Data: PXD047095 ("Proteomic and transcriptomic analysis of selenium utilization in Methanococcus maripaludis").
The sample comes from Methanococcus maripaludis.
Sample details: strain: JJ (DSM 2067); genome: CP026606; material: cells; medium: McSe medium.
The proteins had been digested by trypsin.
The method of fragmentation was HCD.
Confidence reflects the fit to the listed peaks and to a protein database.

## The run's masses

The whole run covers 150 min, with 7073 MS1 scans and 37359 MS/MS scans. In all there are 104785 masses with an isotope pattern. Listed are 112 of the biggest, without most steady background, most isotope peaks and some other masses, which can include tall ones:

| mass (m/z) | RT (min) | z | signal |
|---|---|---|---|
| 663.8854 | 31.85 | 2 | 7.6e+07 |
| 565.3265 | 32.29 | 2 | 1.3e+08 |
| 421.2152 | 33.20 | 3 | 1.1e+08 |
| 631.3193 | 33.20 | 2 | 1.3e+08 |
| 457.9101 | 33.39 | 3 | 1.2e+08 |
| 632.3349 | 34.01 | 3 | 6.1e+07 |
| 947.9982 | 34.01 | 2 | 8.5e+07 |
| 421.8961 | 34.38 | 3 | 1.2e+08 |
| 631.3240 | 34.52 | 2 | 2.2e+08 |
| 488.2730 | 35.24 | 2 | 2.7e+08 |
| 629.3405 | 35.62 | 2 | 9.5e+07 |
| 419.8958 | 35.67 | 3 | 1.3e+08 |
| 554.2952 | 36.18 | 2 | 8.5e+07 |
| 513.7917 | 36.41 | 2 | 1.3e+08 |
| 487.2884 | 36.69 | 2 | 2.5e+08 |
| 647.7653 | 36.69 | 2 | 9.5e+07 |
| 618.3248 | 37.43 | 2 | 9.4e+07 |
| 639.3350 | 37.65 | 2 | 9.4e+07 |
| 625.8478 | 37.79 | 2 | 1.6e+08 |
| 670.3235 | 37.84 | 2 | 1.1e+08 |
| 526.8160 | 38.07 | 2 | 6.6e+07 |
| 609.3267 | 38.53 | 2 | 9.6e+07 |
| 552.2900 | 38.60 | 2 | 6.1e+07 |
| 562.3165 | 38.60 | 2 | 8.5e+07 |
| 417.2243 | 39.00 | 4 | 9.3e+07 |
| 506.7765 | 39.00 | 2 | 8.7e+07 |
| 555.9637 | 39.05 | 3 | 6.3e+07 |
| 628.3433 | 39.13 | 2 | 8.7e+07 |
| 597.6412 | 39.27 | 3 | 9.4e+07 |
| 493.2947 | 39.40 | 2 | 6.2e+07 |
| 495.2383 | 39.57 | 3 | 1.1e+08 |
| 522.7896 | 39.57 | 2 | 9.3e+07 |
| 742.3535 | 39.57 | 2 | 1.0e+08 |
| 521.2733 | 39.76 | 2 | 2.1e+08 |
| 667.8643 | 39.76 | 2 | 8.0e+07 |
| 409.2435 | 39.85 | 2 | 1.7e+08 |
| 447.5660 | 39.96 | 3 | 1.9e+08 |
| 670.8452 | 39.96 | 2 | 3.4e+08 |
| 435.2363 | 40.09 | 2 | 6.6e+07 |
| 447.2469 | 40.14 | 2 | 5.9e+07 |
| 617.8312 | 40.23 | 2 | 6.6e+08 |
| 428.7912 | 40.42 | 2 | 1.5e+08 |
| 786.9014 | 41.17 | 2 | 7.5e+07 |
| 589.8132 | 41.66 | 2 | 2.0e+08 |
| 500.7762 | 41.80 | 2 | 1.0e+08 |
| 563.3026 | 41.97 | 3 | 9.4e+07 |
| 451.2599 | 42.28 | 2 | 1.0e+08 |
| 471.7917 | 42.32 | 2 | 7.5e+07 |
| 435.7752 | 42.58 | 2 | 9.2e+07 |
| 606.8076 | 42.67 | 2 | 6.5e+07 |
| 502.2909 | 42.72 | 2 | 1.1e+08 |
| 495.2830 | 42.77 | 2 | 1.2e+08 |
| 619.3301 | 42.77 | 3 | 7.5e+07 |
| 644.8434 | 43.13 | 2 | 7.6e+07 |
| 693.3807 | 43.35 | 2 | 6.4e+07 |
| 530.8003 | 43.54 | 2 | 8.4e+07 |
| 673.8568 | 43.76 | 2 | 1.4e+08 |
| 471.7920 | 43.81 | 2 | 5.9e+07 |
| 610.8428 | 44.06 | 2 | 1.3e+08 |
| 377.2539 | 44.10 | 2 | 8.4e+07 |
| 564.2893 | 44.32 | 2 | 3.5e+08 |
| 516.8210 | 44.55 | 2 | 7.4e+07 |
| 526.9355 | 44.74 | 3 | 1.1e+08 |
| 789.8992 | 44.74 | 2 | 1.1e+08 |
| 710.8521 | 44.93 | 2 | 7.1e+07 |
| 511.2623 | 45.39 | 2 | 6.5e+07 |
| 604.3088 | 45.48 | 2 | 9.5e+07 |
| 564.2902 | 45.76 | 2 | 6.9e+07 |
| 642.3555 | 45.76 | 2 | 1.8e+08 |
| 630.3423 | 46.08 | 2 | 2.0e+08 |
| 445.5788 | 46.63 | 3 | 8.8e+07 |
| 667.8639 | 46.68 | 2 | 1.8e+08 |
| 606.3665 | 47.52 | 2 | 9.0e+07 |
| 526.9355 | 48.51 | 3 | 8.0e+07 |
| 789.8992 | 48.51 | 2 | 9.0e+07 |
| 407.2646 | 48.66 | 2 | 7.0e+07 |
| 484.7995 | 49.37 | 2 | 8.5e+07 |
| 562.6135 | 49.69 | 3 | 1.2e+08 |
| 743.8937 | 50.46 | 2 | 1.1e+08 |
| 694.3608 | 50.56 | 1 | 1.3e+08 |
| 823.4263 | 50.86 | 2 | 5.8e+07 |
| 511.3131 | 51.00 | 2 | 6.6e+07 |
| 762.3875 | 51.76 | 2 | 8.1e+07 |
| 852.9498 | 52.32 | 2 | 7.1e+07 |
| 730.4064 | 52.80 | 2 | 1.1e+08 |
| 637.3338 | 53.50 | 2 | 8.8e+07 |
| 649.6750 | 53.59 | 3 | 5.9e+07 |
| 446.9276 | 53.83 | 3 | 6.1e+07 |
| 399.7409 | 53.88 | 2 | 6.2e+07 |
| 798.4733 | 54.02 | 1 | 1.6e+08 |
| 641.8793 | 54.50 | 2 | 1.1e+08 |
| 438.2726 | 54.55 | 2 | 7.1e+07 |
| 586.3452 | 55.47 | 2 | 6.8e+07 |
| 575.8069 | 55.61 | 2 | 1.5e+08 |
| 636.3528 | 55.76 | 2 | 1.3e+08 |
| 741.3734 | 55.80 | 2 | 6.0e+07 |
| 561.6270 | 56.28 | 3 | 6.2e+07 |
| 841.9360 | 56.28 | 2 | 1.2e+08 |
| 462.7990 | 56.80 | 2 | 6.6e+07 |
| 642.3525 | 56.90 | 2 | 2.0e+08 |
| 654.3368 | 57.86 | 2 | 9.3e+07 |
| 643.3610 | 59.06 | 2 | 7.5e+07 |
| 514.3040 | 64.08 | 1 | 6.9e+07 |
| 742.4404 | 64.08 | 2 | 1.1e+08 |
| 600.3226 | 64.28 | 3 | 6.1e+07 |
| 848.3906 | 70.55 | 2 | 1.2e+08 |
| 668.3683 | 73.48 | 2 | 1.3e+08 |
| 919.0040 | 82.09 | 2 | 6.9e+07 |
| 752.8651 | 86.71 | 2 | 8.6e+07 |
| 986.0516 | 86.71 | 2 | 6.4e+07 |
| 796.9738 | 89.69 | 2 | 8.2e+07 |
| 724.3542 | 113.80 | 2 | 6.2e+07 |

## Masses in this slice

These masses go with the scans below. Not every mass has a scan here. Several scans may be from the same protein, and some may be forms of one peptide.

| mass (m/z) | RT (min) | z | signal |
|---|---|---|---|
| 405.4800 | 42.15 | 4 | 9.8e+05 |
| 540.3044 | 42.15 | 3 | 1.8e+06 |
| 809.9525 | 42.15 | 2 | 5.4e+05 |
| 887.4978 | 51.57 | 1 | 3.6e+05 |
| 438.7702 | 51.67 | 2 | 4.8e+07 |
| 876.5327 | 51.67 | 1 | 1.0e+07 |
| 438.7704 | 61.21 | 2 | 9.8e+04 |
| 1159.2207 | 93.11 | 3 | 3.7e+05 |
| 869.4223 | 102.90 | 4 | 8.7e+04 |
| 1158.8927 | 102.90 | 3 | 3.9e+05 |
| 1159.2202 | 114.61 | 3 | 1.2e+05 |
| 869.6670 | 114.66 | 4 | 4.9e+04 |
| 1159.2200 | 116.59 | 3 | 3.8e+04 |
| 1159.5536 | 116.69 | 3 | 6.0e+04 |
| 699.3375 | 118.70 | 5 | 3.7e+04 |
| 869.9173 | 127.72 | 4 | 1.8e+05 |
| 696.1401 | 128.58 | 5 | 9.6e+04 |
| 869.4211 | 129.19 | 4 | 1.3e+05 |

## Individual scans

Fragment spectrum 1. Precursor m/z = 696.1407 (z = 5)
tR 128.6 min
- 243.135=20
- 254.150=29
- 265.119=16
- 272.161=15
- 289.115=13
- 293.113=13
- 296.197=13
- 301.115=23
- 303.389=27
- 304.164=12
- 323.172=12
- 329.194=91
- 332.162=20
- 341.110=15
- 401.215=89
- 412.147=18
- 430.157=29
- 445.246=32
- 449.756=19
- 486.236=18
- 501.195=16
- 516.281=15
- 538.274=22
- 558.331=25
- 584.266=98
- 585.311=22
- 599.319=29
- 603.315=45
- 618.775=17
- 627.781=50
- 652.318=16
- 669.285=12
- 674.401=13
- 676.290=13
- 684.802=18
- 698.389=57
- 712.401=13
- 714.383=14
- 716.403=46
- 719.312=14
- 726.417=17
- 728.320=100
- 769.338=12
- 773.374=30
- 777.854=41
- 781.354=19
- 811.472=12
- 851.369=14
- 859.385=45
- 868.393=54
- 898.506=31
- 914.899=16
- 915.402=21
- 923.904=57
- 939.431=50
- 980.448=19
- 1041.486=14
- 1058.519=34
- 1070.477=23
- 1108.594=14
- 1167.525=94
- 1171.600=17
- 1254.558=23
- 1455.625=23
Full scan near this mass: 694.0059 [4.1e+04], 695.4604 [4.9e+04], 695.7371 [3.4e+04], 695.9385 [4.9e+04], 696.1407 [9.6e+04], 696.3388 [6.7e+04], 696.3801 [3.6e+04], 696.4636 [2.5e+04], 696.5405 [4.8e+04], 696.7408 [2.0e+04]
Ranked matches:
- VTAPAYLISVAENDAIEYVSNSPMASENHPER selected as M+2 (prob. 98%)
Source protein: Small ribosomal subunit protein uS4 (rps4, Q6LXN0)
Assigned peaks: 304.164 y2 | 401.215 y3 | 538.274 y4 | 652.318 y5 | 781.354 y6 | 868.393 y7 | 939.431 y8 | 1070.477 y9 | 1167.525 y10 | 584.266 y10^2 | 1254.558 y11 | 627.781 y11^2 | 684.802 y12^2 | 1455.625 y13 | 728.320 y13^2 | 777.854 y14^2 | 859.385 y15^2 | 923.904 y16^2 | 980.448 y17^2 | 272.161 b3 | 603.315 b6 | 716.403 b7 | 851.369 y7-NH3 | 618.775 y11-H2O^2 | 676.290 y12-NH3^2 | 719.312 y13-H2O^2 | 769.338 y14-NH3^2 | 914.899 y16-H2O^2 | 915.402 y16-NH3^2 | 254.150 b3-H2O | 698.389 b7-H2O | 811.472 b8-H2O | 898.506 b9-H2O | 243.135 int. IE | 265.119 int. EY-CO | 289.115 int. SNS | 293.113 int. EY | 301.115 int. NDA | 332.162 int. PAY | 430.157 int. AEND | 445.246 int. PAYL | 558.331 int. PAYLI

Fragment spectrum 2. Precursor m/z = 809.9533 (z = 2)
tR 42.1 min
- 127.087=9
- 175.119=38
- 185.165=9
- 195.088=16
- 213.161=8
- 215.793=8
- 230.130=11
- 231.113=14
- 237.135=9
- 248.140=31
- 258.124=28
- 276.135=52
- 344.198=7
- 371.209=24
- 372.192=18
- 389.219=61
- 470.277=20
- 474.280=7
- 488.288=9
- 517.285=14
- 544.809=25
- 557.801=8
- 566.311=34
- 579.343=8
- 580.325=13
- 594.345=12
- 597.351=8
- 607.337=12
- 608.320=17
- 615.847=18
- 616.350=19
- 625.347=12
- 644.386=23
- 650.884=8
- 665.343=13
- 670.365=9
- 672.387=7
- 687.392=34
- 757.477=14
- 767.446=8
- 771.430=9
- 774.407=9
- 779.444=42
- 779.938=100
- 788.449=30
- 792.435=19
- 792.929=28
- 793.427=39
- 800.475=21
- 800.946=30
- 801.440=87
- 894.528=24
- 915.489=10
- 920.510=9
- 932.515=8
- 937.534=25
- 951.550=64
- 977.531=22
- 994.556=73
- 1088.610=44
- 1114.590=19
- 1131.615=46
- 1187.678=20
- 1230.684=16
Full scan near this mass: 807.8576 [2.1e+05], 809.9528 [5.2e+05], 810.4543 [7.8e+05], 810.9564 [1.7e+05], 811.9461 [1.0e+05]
Ranked matches:
- QFIVHGHIAVNGK[+43.0058]R (prob. 80%)
Source protein: Small ribosomal subunit protein uS4 (rps4, Q6LXN0), if the peptide is right
Assigned peaks: 175.119 y1 | 517.285 y4 | 616.350 y5 | 687.392 y6 | 800.475 y7 | 937.534 y8 | 994.556 y9 | 1131.615 y10 | 566.311 y10^2 | 1230.684 y11 | 615.847 y11^2 | 672.387 y12^2 | 276.135 b2 | 389.219 b3 | 488.288 b4 | 625.347 b5 | 932.515 b8 | 670.365 y6-NH3 | 920.510 y8-NH3 | 977.531 y9-NH3 | 1114.590 y10-NH3 | 557.801 y10-NH3^2 | 258.124 b2-H2O | 371.209 b3-H2O | 372.192 b3-NH3 | 470.277 b4-H2O | 607.337 b5-H2O | 608.320 b5-NH3 | 665.343 b6-NH3 | 915.489 b8-NH3 | 248.140 a2 | 597.351 a5 | 800.946 p-H2O^2 | 801.440 p-NH3^2 | 185.165 int. IV-CO | 195.088 int. HG | 213.161 int. IV | 237.135 int. VH

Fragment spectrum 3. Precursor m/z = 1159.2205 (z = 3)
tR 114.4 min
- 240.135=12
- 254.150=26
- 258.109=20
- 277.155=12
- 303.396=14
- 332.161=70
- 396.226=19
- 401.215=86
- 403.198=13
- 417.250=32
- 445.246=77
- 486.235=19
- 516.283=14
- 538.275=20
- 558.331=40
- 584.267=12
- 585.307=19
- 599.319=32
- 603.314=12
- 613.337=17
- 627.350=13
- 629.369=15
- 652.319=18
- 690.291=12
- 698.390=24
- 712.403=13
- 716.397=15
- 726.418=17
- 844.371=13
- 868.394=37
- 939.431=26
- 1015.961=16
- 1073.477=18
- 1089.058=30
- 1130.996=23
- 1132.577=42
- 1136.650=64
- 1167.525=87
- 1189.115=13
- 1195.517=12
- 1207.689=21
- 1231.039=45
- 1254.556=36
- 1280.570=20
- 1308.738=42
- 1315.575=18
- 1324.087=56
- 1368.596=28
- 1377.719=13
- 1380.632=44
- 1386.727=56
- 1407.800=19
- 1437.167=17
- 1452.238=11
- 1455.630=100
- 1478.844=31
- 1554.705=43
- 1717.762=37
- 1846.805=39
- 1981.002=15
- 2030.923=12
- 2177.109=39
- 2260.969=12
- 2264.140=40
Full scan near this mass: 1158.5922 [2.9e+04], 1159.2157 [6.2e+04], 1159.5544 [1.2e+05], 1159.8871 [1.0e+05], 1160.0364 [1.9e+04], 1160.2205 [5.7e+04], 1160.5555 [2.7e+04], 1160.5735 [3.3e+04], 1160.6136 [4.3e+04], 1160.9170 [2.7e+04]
Ranked matches:
- VTAPAYLISVAEN[+0.9840]DAIEYVSNSPMASENHPER (prob. 98%)
Source protein: Small ribosomal subunit protein uS4 (rps4, Q6LXN0)
Assigned peaks: 401.215 y3 | 538.275 y4 | 652.319 y5 | 868.394 y7 | 939.431 y8 | 1167.525 y10 | 584.267 y10^2 | 1254.556 y11 | 1368.596 y12 | 1455.630 y13 | 1554.705 y14 | 1717.762 y15 | 1846.805 y16 | 2030.923 y18 | 1015.961 y18^2 | 1073.477 y19^2 | 2260.969 y20 | 1130.996 y20^2 | 1195.517 y21^2 | 1231.039 y22^2 | 1280.570 y23^2 | 1324.087 y24^2 | 1380.632 y25^2 | 1437.167 y26^2 | 603.314 b6 | 716.397 b7 | 1315.575 y24-NH3^2 | 254.150 b3-H2O | 585.307 b6-H2O | 698.390 b7-H2O | 240.135 int. APA | 277.155 int. YL | 332.161 int. PAY | 403.198 int. APAY | 445.246 int. PAYL | 558.331 int. PAYLI

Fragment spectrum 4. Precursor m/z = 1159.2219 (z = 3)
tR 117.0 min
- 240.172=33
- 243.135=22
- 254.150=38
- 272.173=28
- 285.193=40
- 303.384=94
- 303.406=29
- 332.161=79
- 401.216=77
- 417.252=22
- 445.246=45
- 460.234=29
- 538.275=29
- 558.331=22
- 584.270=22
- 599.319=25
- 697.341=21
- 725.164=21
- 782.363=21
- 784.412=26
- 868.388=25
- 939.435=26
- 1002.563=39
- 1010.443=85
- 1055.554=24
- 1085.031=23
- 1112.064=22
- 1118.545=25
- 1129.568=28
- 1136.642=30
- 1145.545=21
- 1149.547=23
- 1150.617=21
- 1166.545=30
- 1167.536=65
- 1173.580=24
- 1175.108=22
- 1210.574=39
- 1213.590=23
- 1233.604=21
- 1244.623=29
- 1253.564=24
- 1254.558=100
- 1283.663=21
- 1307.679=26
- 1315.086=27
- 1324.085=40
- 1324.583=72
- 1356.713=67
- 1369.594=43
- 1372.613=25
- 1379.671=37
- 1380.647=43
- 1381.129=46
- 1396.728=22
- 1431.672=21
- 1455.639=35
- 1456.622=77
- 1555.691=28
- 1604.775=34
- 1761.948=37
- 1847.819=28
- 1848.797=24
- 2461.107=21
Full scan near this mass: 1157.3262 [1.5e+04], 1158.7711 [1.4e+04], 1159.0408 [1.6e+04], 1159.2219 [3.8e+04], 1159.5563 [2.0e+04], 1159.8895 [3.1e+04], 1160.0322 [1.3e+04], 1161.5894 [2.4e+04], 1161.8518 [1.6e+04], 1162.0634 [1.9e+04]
The same precursor as scan 3, but 3 min later. A modification may sit on another residue here, which would move the fragments between the two sites. Recurring here: scan 3's y4, y7, y8, y10, y10^2, y11, y24^2 and y25^2.
Ranked matches:
- VTAPAYLISVAENDAIEYVSN[+0.9840]SPMASENHPER (prob. 90%)
Source protein: Small ribosomal subunit protein uS4 (rps4, Q6LXN0)
Assigned peaks: 401.216 y3 | 538.275 y4 | 868.388 y7 | 939.435 y8 | 1167.536 y10 | 584.270 y10^2 | 1254.558 y11 | 1369.594 y12 | 1456.622 y13 | 1555.691 y14 | 1847.819 y16 | 2461.107 y22 | 1324.085 y24^2 | 1380.647 y25^2 | 1315.086 y24-H2O^2 | 254.150 b3-H2O | 332.161 int. PAY | 445.246 int. PAYL | 558.331 int. PAYLI | 1324.583 y24^2 M+1

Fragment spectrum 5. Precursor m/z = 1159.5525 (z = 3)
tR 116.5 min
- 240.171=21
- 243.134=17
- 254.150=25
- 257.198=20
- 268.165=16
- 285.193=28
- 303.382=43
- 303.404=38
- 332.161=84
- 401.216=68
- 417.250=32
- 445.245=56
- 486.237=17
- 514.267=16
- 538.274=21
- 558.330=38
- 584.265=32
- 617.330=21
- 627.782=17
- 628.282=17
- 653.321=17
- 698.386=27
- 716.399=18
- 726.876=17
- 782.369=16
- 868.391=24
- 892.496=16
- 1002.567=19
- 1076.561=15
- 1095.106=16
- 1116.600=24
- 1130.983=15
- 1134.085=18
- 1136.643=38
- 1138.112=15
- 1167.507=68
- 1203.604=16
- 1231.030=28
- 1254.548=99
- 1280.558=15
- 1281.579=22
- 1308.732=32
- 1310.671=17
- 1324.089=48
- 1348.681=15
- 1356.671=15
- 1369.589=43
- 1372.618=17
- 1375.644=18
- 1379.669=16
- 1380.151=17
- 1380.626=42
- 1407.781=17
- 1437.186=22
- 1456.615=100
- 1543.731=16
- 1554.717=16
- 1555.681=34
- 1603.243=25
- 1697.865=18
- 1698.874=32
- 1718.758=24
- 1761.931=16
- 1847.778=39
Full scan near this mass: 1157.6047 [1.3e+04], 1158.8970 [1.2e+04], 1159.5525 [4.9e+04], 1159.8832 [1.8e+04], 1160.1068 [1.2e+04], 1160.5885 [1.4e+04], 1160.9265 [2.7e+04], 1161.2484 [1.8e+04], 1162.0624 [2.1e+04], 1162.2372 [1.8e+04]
Ranked matches:
- VTAPAYLISVAENDAIEYVSN[+0.9840]SPMASENHPER selected as M+1 (prob. 90%)
Source protein: Small ribosomal subunit protein uS4 (rps4, Q6LXN0)
Assigned peaks: 401.216 y3 | 538.274 y4 | 868.391 y7 | 1167.507 y10 | 584.265 y10^2 | 1254.548 y11 | 627.782 y11^2 | 1369.589 y12 | 1456.615 y13 | 1555.681 y14 | 1718.758 y15 | 1847.778 y16 | 1130.983 y20^2 | 1231.030 y22^2 | 1280.558 y23^2 | 1324.089 y24^2 | 1380.626 y25^2 | 1437.186 y26^2 | 716.399 b7 | 254.150 b3-H2O | 698.386 b7-H2O | 243.134 int. IE | 332.161 int. PAY | 445.245 int. PAYL | 558.330 int. PAYLI | 628.282 y11^2 M+1

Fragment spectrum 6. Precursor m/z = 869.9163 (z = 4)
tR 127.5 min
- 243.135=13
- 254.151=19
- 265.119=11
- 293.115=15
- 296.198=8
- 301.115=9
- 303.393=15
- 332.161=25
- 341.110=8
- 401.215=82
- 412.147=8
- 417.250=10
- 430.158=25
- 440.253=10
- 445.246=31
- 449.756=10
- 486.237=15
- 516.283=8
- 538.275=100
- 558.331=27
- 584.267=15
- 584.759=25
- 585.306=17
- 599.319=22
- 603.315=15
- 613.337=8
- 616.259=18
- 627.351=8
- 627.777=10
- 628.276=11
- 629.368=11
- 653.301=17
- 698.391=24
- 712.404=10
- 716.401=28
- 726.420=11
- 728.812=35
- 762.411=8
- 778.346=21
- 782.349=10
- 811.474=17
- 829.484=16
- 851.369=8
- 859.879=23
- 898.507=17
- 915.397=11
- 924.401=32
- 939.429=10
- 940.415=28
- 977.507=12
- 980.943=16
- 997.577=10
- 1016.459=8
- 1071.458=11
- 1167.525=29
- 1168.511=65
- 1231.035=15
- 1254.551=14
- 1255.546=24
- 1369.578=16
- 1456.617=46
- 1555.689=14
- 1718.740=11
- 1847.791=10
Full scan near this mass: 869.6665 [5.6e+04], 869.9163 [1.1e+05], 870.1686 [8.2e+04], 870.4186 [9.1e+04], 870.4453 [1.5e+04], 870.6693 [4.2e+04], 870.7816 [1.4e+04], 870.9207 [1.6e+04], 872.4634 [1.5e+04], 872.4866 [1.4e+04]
Ranked matches:
- VTAPAYLISVAENDAIEYVSNSPMASEN[+0.9840]HPER selected as M+1 (prob. 90%)
Source protein: Small ribosomal subunit protein uS4 (rps4, Q6LXN0)
Assigned peaks: 401.215 y3 | 538.275 y4 | 653.301 y5 | 782.349 y6 | 940.415 y8 | 1071.458 y9 | 1168.511 y10 | 584.759 y10^2 | 1255.546 y11 | 628.276 y11^2 | 1369.578 y12 | 1456.617 y13 | 728.812 y13^2 | 1555.689 y14 | 778.346 y14^2 | 1718.740 y15 | 859.879 y15^2 | 1847.791 y16 | 924.401 y16^2 | 980.943 y17^2 | 1016.459 y18^2 | 1231.035 y22^2 | 440.253 b5 | 603.315 b6 | 716.401 b7 | 829.484 b8 | 851.369 y7-H2O | 915.397 y16-H2O^2 | 254.151 b3-H2O | 585.306 b6-H2O | 698.391 b7-H2O | 811.474 b8-H2O | 898.507 b9-H2O | 997.577 b10-H2O | 243.135 int. IE | 265.119 int. EY-CO | 293.115 int. EY | 301.115 int. NDA | 332.161 int. PAY | 430.158 int. AEND | 445.246 int. PAYL | 558.331 int. PAYLI

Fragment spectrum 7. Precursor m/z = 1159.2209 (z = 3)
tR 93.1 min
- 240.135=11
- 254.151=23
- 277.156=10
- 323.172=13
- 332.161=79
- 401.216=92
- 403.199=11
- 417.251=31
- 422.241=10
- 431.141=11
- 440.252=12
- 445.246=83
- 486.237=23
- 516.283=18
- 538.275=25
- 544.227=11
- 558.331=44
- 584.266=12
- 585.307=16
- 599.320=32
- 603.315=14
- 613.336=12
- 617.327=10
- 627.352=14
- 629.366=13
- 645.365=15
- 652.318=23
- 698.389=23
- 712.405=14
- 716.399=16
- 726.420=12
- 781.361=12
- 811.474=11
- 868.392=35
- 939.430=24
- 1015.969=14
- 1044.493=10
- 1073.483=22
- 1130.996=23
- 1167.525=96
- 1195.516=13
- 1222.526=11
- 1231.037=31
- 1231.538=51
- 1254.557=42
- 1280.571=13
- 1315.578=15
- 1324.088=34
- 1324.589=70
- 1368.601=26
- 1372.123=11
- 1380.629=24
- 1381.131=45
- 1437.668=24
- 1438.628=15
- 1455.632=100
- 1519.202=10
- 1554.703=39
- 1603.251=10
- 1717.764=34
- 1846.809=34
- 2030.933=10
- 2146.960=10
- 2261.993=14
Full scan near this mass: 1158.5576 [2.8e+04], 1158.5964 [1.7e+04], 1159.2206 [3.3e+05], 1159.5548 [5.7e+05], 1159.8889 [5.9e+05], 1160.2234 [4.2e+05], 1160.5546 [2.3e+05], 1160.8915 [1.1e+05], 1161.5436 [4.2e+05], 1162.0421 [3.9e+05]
The same precursor as scan 3, but 21 min earlier. The peaks in common include that scan's y18^2, y19^2, y20^2, y21^2, y22^2, y23^2, y24^2 and y25^2.
Ranked matches:
- VTAPAYLISVAEN[+0.9840]DAIEYVSNSPMASENHPER (prob. 99%)
Source protein: Small ribosomal subunit protein uS4 (rps4, Q6LXN0)
Assigned peaks: 401.216 y3 | 538.275 y4 | 652.318 y5 | 781.361 y6 | 868.392 y7 | 939.430 y8 | 1167.525 y10 | 584.266 y10^2 | 1254.557 y11 | 1368.601 y12 | 1455.632 y13 | 1554.703 y14 | 1717.764 y15 | 1846.809 y16 | 2030.933 y18 | 1015.969 y18^2 | 1073.483 y19^2 | 1130.996 y20^2 | 1195.516 y21^2 | 1231.037 y22^2 | 1280.571 y23^2 | 1324.088 y24^2 | 1380.629 y25^2 | 440.252 b5 | 603.315 b6 | 716.399 b7 | 1222.526 y22-NH3^2 | 1315.578 y24-NH3^2 | 1372.123 y25-NH3^2 | 254.151 b3-H2O | 422.241 b5-H2O | 585.307 b6-H2O | 698.389 b7-H2O | 811.474 b8-H2O | 240.135 int. APA | 277.156 int. YL | 332.161 int. PAY | 403.199 int. APAY | 431.141 int. AEN[+0.9840]D | 445.246 int. PAYL | 558.331 int. PAYLI | 645.365 int. PAYLIS | 1231.538 y22^2 M+1 | 1324.589 y24^2 M+1 | 1381.131 y25^2 M+1

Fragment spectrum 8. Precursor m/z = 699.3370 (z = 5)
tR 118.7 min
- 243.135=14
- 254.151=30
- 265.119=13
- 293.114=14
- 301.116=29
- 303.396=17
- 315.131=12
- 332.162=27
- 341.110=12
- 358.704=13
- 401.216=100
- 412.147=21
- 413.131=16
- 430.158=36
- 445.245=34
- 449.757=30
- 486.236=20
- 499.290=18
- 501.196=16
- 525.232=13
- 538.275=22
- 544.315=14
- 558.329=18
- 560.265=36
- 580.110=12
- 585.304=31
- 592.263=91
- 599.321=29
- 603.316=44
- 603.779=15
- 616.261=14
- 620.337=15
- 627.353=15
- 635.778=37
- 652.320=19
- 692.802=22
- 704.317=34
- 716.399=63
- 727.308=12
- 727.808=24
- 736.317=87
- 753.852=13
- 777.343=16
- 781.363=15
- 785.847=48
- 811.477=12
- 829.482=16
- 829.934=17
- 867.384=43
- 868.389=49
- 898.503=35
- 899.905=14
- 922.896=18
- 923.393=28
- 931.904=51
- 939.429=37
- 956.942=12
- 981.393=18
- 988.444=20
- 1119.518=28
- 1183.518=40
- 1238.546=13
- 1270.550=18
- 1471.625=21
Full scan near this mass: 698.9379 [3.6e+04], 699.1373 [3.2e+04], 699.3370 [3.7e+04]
Ranked matches:
- VTAPAYLISVAENDAIEYVSNSPM[+15.9949]ASENHPER selected as M+2 (prob. 95%)
Source protein: Small ribosomal subunit protein uS4 (rps4, Q6LXN0)
Assigned peaks: 401.216 y3 | 538.275 y4 | 652.320 y5 | 781.363 y6 | 868.389 y7 | 939.429 y8 | 1183.518 y10 | 592.263 y10^2 | 1270.550 y11 | 635.778 y11^2 | 692.802 y12^2 | 1471.625 y13 | 736.317 y13^2 | 785.847 y14^2 | 867.384 y15^2 | 931.904 y16^2 | 988.444 y17^2 | 1238.546 y22^2 | 603.316 b6 | 716.399 b7 | 829.482 b8 | 1119.518 y10-CH4SO | 560.265 y10-CH4SO^2 | 603.779 y11-CH4SO^2 | 704.317 y13-CH4SO^2 | 727.308 y13-H2O^2 | 727.808 y13-NH3^2 | 753.852 y14-CH4SO^2 | 777.343 y14-NH3^2 | 899.905 y16-CH4SO^2 | 922.896 y16-H2O^2 | 923.393 y16-NH3^2 | 254.151 b3-H2O | 585.304 b6-H2O | 811.477 b8-H2O | 898.503 b9-H2O | 243.135 int. IE | 265.119 int. EY-CO | 293.114 int. EY | 301.116 int. NDA | 315.131 int. AEN | 332.162 int. PAY | 430.158 int. AEND | 445.245 int. PAYL | 558.329 int. PAYLI

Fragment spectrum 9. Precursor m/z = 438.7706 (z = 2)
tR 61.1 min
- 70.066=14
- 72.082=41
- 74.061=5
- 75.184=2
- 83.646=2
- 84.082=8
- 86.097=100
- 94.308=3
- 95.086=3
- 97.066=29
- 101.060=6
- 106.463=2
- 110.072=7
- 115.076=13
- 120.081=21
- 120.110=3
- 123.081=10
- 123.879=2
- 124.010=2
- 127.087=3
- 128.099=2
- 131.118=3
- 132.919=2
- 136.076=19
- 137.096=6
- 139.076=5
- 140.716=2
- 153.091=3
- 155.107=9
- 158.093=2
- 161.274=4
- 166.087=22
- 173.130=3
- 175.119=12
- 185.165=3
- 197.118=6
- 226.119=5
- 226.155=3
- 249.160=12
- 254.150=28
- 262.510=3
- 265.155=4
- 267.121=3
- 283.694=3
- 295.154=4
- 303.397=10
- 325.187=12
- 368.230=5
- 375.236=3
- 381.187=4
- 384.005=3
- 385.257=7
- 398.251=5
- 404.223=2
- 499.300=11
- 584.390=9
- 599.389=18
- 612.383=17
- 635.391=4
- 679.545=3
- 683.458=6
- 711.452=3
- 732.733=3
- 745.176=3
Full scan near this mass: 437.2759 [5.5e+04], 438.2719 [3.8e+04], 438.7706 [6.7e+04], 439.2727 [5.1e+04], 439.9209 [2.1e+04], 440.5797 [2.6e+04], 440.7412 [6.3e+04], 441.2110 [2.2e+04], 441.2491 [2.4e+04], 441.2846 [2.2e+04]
Ranked matches: no reliable match

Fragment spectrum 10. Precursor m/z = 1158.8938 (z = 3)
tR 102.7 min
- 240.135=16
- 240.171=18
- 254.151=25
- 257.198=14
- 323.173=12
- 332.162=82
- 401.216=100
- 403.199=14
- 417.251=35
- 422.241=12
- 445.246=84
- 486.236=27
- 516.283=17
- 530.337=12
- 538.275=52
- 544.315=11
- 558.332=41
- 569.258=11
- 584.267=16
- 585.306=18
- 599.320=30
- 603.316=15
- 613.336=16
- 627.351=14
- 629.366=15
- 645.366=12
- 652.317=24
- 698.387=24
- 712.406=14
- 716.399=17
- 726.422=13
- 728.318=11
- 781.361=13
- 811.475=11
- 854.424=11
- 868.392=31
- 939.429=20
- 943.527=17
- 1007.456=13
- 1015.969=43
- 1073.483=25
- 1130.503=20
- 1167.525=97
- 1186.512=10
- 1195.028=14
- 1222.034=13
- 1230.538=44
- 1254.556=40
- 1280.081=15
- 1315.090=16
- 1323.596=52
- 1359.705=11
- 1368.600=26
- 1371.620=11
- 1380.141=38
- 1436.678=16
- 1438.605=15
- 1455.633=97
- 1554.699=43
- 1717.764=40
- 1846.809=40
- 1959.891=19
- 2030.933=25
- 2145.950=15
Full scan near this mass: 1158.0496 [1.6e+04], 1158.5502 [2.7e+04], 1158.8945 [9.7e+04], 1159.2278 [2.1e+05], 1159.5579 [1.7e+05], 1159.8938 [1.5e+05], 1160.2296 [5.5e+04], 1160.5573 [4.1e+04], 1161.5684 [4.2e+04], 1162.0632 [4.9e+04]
Compared with scan 3, this peptide measures about 0.98 Da lighter. Shared peaks include that scan's y12, y13, y14, y15, y16, y18, y18^2 and y19^2. Moved by the same mass, divided by the ion's charge: scan 3's y20^2 to 1130.503, y21^2 to 1195.028, y22^2 to 1230.538, y23^2 to 1280.081, y24^2 to 1323.596.
Ranked matches:
- VTAPAYLISVAENDAIEYVSNSPMASENHPER (prob. 99%)
Source protein: Small ribosomal subunit protein uS4 (rps4, Q6LXN0)
Assigned peaks: 401.216 y3 | 538.275 y4 | 652.317 y5 | 781.361 y6 | 868.392 y7 | 939.429 y8 | 1167.525 y10 | 584.267 y10^2 | 1254.556 y11 | 1368.600 y12 | 1455.633 y13 | 728.318 y13^2 | 1554.699 y14 | 1717.764 y15 | 1846.809 y16 | 1959.891 y17 | 2030.933 y18 | 1015.969 y18^2 | 2145.950 y19 | 1073.483 y19^2 | 1130.503 y20^2 | 1195.028 y21^2 | 1230.538 y22^2 | 1280.081 y23^2 | 1323.596 y24^2 | 1380.141 y25^2 | 1436.678 y26^2 | 603.316 b6 | 716.399 b7 | 1438.605 y13-NH3 | 1007.456 y18-NH3^2 | 1186.512 y21-NH3^2 | 1222.034 y22-NH3^2 | 1315.090 y24-NH3^2 | 1371.620 y25-NH3^2 | 254.151 b3-H2O | 422.241 b5-H2O | 585.306 b6-H2O | 698.387 b7-H2O | 811.475 b8-H2O | 240.135 int. APA | 332.162 int. PAY | 403.199 int. APAY | 445.246 int. PAYL | 558.332 int. PAYLI | 645.366 int. PAYLIS

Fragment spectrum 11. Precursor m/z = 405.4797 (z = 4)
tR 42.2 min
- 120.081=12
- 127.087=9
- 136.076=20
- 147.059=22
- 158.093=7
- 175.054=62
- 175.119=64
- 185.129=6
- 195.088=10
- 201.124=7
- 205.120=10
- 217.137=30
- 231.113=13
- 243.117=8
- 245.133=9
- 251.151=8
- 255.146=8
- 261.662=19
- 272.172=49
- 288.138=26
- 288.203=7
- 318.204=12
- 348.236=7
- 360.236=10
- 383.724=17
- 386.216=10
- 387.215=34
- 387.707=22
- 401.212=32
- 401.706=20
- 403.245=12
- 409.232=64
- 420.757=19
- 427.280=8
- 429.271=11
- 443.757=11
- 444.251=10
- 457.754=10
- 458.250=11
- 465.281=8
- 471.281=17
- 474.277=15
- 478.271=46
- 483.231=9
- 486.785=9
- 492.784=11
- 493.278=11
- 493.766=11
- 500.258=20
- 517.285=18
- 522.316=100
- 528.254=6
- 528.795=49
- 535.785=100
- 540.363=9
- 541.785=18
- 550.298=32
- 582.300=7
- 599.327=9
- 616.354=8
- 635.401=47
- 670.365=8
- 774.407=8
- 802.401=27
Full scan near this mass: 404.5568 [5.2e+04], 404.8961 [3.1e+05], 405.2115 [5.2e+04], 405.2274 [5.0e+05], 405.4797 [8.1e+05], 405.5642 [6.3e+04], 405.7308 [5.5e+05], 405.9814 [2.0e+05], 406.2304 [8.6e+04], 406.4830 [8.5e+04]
Ranked matches:
- QFIVHGHIAVNGK[+43.0058]R (prob. 40%)
Source protein: Small ribosomal subunit protein uS4 (rps4, Q6LXN0), if the peptide is right
Assigned peaks: 175.119 y1 | 403.245 y3 | 517.285 y4 | 616.354 y5 | 158.093 y1-NH3 | 386.216 y3-NH3 | 500.258 y4-NH3 | 599.327 y5-NH3 | 670.365 y6-NH3 | 802.401 b7-NH3 | 401.212 b7-H2O^2 | 401.706 b7-NH3^2 | 457.754 b8-H2O^2 | 458.250 b8-NH3^2 | 493.278 b9-H2O^2 | 493.766 b9-NH3^2 | 120.081 imm F

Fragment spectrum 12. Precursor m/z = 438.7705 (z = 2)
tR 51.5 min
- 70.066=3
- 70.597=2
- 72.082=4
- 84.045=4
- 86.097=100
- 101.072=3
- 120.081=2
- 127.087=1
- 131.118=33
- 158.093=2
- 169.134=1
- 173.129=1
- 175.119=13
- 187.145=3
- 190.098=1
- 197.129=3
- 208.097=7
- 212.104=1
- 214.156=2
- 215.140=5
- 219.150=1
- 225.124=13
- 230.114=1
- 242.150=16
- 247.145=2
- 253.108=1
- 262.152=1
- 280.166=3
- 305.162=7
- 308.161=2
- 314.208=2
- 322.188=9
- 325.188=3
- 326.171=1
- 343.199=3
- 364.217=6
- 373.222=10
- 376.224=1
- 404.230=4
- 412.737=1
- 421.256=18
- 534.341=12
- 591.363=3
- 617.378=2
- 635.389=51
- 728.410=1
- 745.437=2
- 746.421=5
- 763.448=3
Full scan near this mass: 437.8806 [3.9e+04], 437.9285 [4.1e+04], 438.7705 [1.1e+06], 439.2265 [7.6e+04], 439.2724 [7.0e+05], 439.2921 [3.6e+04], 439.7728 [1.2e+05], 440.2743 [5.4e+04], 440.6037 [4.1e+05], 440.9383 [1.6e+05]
Ranked matches:
- LQTIVFR (prob. 99%)
Source protein: Small ribosomal subunit protein uS4 (rps4, Q6LXN0)
Assigned peaks: 175.119 y1 | 322.188 y2 | 421.256 y3 | 534.341 y4 | 635.389 y5 | 763.448 y6 | 242.150 b2 | 343.199 b3 | 158.093 y1-NH3 | 305.162 y2-NH3 | 404.230 y3-NH3 | 617.378 y5-H2O | 745.437 y6-H2O | 746.421 y6-NH3 | 373.222 y6-H2O^2 | 225.124 b2-NH3 | 325.188 b3-H2O | 326.171 b3-NH3 | 214.156 a2 | 187.145 int. TI-CO | 197.129 int. TI-H2O | 212.104 int. QT-H2O | 215.140 int. TI | 219.150 int. VF-CO | 230.114 int. QT | 247.145 int. VF | 314.208 int. TIV | 72.082 imm V | 84.045 imm Q-NH3 | 86.097 imm L/I | 101.072 imm Q | 120.081 imm F

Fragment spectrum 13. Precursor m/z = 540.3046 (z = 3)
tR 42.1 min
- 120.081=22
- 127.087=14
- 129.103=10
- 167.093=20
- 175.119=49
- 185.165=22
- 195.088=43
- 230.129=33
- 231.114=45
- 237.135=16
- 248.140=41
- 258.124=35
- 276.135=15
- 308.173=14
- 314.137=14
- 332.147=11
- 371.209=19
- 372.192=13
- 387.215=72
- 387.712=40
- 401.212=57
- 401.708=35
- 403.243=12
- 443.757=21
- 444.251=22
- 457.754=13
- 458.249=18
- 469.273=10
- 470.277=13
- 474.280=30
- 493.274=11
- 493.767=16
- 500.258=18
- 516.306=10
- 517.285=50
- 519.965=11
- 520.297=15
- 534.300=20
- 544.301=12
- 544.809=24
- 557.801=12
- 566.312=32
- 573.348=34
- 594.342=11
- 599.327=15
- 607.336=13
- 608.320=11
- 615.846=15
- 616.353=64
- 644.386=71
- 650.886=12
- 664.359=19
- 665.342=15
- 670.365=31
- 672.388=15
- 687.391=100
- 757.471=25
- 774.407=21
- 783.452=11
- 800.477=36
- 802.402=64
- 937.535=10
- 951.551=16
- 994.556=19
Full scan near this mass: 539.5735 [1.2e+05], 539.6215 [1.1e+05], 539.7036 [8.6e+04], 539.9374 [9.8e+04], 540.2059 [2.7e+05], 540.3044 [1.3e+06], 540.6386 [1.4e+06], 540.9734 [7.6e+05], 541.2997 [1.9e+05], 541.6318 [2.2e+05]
Ranked matches:
- QFIVHGHIAVNGK[+43.0058]R (prob. 90%)
Source protein: Small ribosomal subunit protein uS4 (rps4, Q6LXN0)
Assigned peaks: 175.119 y1 | 403.243 y3 | 517.285 y4 | 616.353 y5 | 687.391 y6 | 800.477 y7 | 937.535 y8 | 469.273 y8^2 | 994.556 y9 | 566.312 y10^2 | 615.846 y11^2 | 672.388 y12^2 | 276.135 b2 | 500.258 y4-NH3 | 599.327 y5-NH3 | 670.365 y6-NH3 | 783.452 y7-NH3 | 557.801 y10-NH3^2 | 258.124 b2-H2O | 371.209 b3-H2O | 372.192 b3-NH3 | 470.277 b4-H2O | 607.336 b5-H2O | 608.320 b5-NH3 | 664.359 b6-H2O | 665.342 b6-NH3 | 802.402 b7-NH3 | 401.212 b7-H2O^2 | 401.708 b7-NH3^2 | 457.754 b8-H2O^2 | 458.249 b8-NH3^2 | 493.274 b9-H2O^2 | 493.767 b9-NH3^2 | 248.140 a2 | 534.300 p-H2O^3 | 167.093 int. HG-CO | 195.088 int. HG | 237.135 int. VH | 308.173 int. GHI | 332.147 int. HGH | 120.081 imm F

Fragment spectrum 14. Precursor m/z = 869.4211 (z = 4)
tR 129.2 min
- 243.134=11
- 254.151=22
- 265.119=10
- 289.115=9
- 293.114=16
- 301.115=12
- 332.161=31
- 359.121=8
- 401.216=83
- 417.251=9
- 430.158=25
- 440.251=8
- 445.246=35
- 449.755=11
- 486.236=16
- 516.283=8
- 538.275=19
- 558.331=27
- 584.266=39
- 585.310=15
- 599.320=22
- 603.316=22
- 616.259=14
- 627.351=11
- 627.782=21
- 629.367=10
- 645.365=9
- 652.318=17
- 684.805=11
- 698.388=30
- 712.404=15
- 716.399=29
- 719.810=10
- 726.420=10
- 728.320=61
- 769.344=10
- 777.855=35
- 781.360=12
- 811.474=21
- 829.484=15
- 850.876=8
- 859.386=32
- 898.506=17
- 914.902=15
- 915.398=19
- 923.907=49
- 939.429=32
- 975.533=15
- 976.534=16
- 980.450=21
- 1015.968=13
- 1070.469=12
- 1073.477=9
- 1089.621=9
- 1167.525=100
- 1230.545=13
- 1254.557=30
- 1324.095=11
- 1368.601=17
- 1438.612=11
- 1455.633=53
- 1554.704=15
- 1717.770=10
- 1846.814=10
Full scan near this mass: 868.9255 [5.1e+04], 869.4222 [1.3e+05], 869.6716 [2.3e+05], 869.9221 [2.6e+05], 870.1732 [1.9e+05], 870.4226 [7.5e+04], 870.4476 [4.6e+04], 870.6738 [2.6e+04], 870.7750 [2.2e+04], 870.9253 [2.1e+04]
Same neutral mass as scan 10, at another charge, but 26 min later. The peaks in common include that scan's y13, y13^2, y14, y15, y16, y18^2, y19^2 and y22^2.
Ranked matches:
- VTAPAYLISVAENDAIEYVSNSPMASENHPER (prob. 99%)
Source protein: Small ribosomal subunit protein uS4 (rps4, Q6LXN0)
Assigned peaks: 401.216 y3 | 538.275 y4 | 652.318 y5 | 781.360 y6 | 939.429 y8 | 1070.469 y9 | 1167.525 y10 | 584.266 y10^2 | 1254.557 y11 | 627.782 y11^2 | 1368.601 y12 | 684.805 y12^2 | 1455.633 y13 | 728.320 y13^2 | 1554.704 y14 | 777.855 y14^2 | 1717.770 y15 | 859.386 y15^2 | 1846.814 y16 | 923.907 y16^2 | 980.450 y17^2 | 1015.968 y18^2 | 1073.477 y19^2 | 1230.545 y22^2 | 440.251 b5 | 603.316 b6 | 716.399 b7 | 829.484 b8 | 1438.612 y13-NH3 | 719.810 y13-NH3^2 | 769.344 y14-NH3^2 | 850.876 y15-NH3^2 | 914.902 y16-H2O^2 | 915.398 y16-NH3^2 | 254.151 b3-H2O | 585.310 b6-H2O | 698.388 b7-H2O | 811.474 b8-H2O | 898.506 b9-H2O | 243.134 int. IE | 265.119 int. EY-CO | 289.115 int. SNS | 293.114 int. EY | 301.115 int. NDA | 332.161 int. PAY | 359.121 int. END | 430.158 int. AEND | 445.246 int. PAYL | 558.331 int. PAYLI | 645.365 int. PAYLIS

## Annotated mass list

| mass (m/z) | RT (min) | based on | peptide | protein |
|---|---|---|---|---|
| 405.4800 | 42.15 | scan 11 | QFIVHGHIAVNGK[+43.0058]R (only a guess) | rps4, if the peptide is right |
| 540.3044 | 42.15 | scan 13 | QFIVHGHIAVNGK[+43.0058]R | rps4 |
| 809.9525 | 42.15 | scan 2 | QFIVHGHIAVNGK[+43.0058]R (uncertain) | rps4, if the peptide is right |
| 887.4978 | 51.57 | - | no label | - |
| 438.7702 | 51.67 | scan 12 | LQTIVFR | rps4 |
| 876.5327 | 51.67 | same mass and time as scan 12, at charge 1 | LQTIVFR | rps4 |
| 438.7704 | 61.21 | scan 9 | no label | - |
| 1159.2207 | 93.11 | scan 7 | VTAPAYLISVAEN[+0.9840]DAIEYVSNSPMASENHPER | rps4 |
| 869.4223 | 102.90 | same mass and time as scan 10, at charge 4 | VTAPAYLISVAENDAIEYVSNSPMASENHPER | rps4 |
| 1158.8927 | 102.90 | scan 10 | VTAPAYLISVAENDAIEYVSNSPMASENHPER | rps4 |
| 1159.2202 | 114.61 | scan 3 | VTAPAYLISVAEN[+0.9840]DAIEYVSNSPMASENHPER | rps4 |
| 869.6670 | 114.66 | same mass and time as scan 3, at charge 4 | VTAPAYLISVAEN[+0.9840]DAIEYVSNSPMASENHPER | rps4 |
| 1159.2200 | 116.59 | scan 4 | VTAPAYLISVAENDAIEYVSN[+0.9840]SPMASENHPER | rps4 |
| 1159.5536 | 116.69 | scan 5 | VTAPAYLISVAENDAIEYVSN[+0.9840]SPMASENHPER selected as M+1 | rps4 |
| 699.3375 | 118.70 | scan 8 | VTAPAYLISVAENDAIEYVSNSPM[+15.9949]ASENHPER selected as M+2 | rps4 |
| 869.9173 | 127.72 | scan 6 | VTAPAYLISVAENDAIEYVSNSPMASEN[+0.9840]HPER selected as M+1 | rps4 |
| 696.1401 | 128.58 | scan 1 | VTAPAYLISVAENDAIEYVSNSPMASENHPER selected as M+2 | rps4 |
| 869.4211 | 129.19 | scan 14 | VTAPAYLISVAENDAIEYVSNSPMASENHPER | rps4 |

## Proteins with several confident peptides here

- Scans 1, 3, 4, 5, 6, 7, 8, 10, 12, 13 and 14: 3 peptides of Small ribosomal subunit protein uS4 (rps4, Q6LXN0). These scans cover residues 106-112 and 124-169 of its 178 residues. Scans 2 and 11 may belong here too.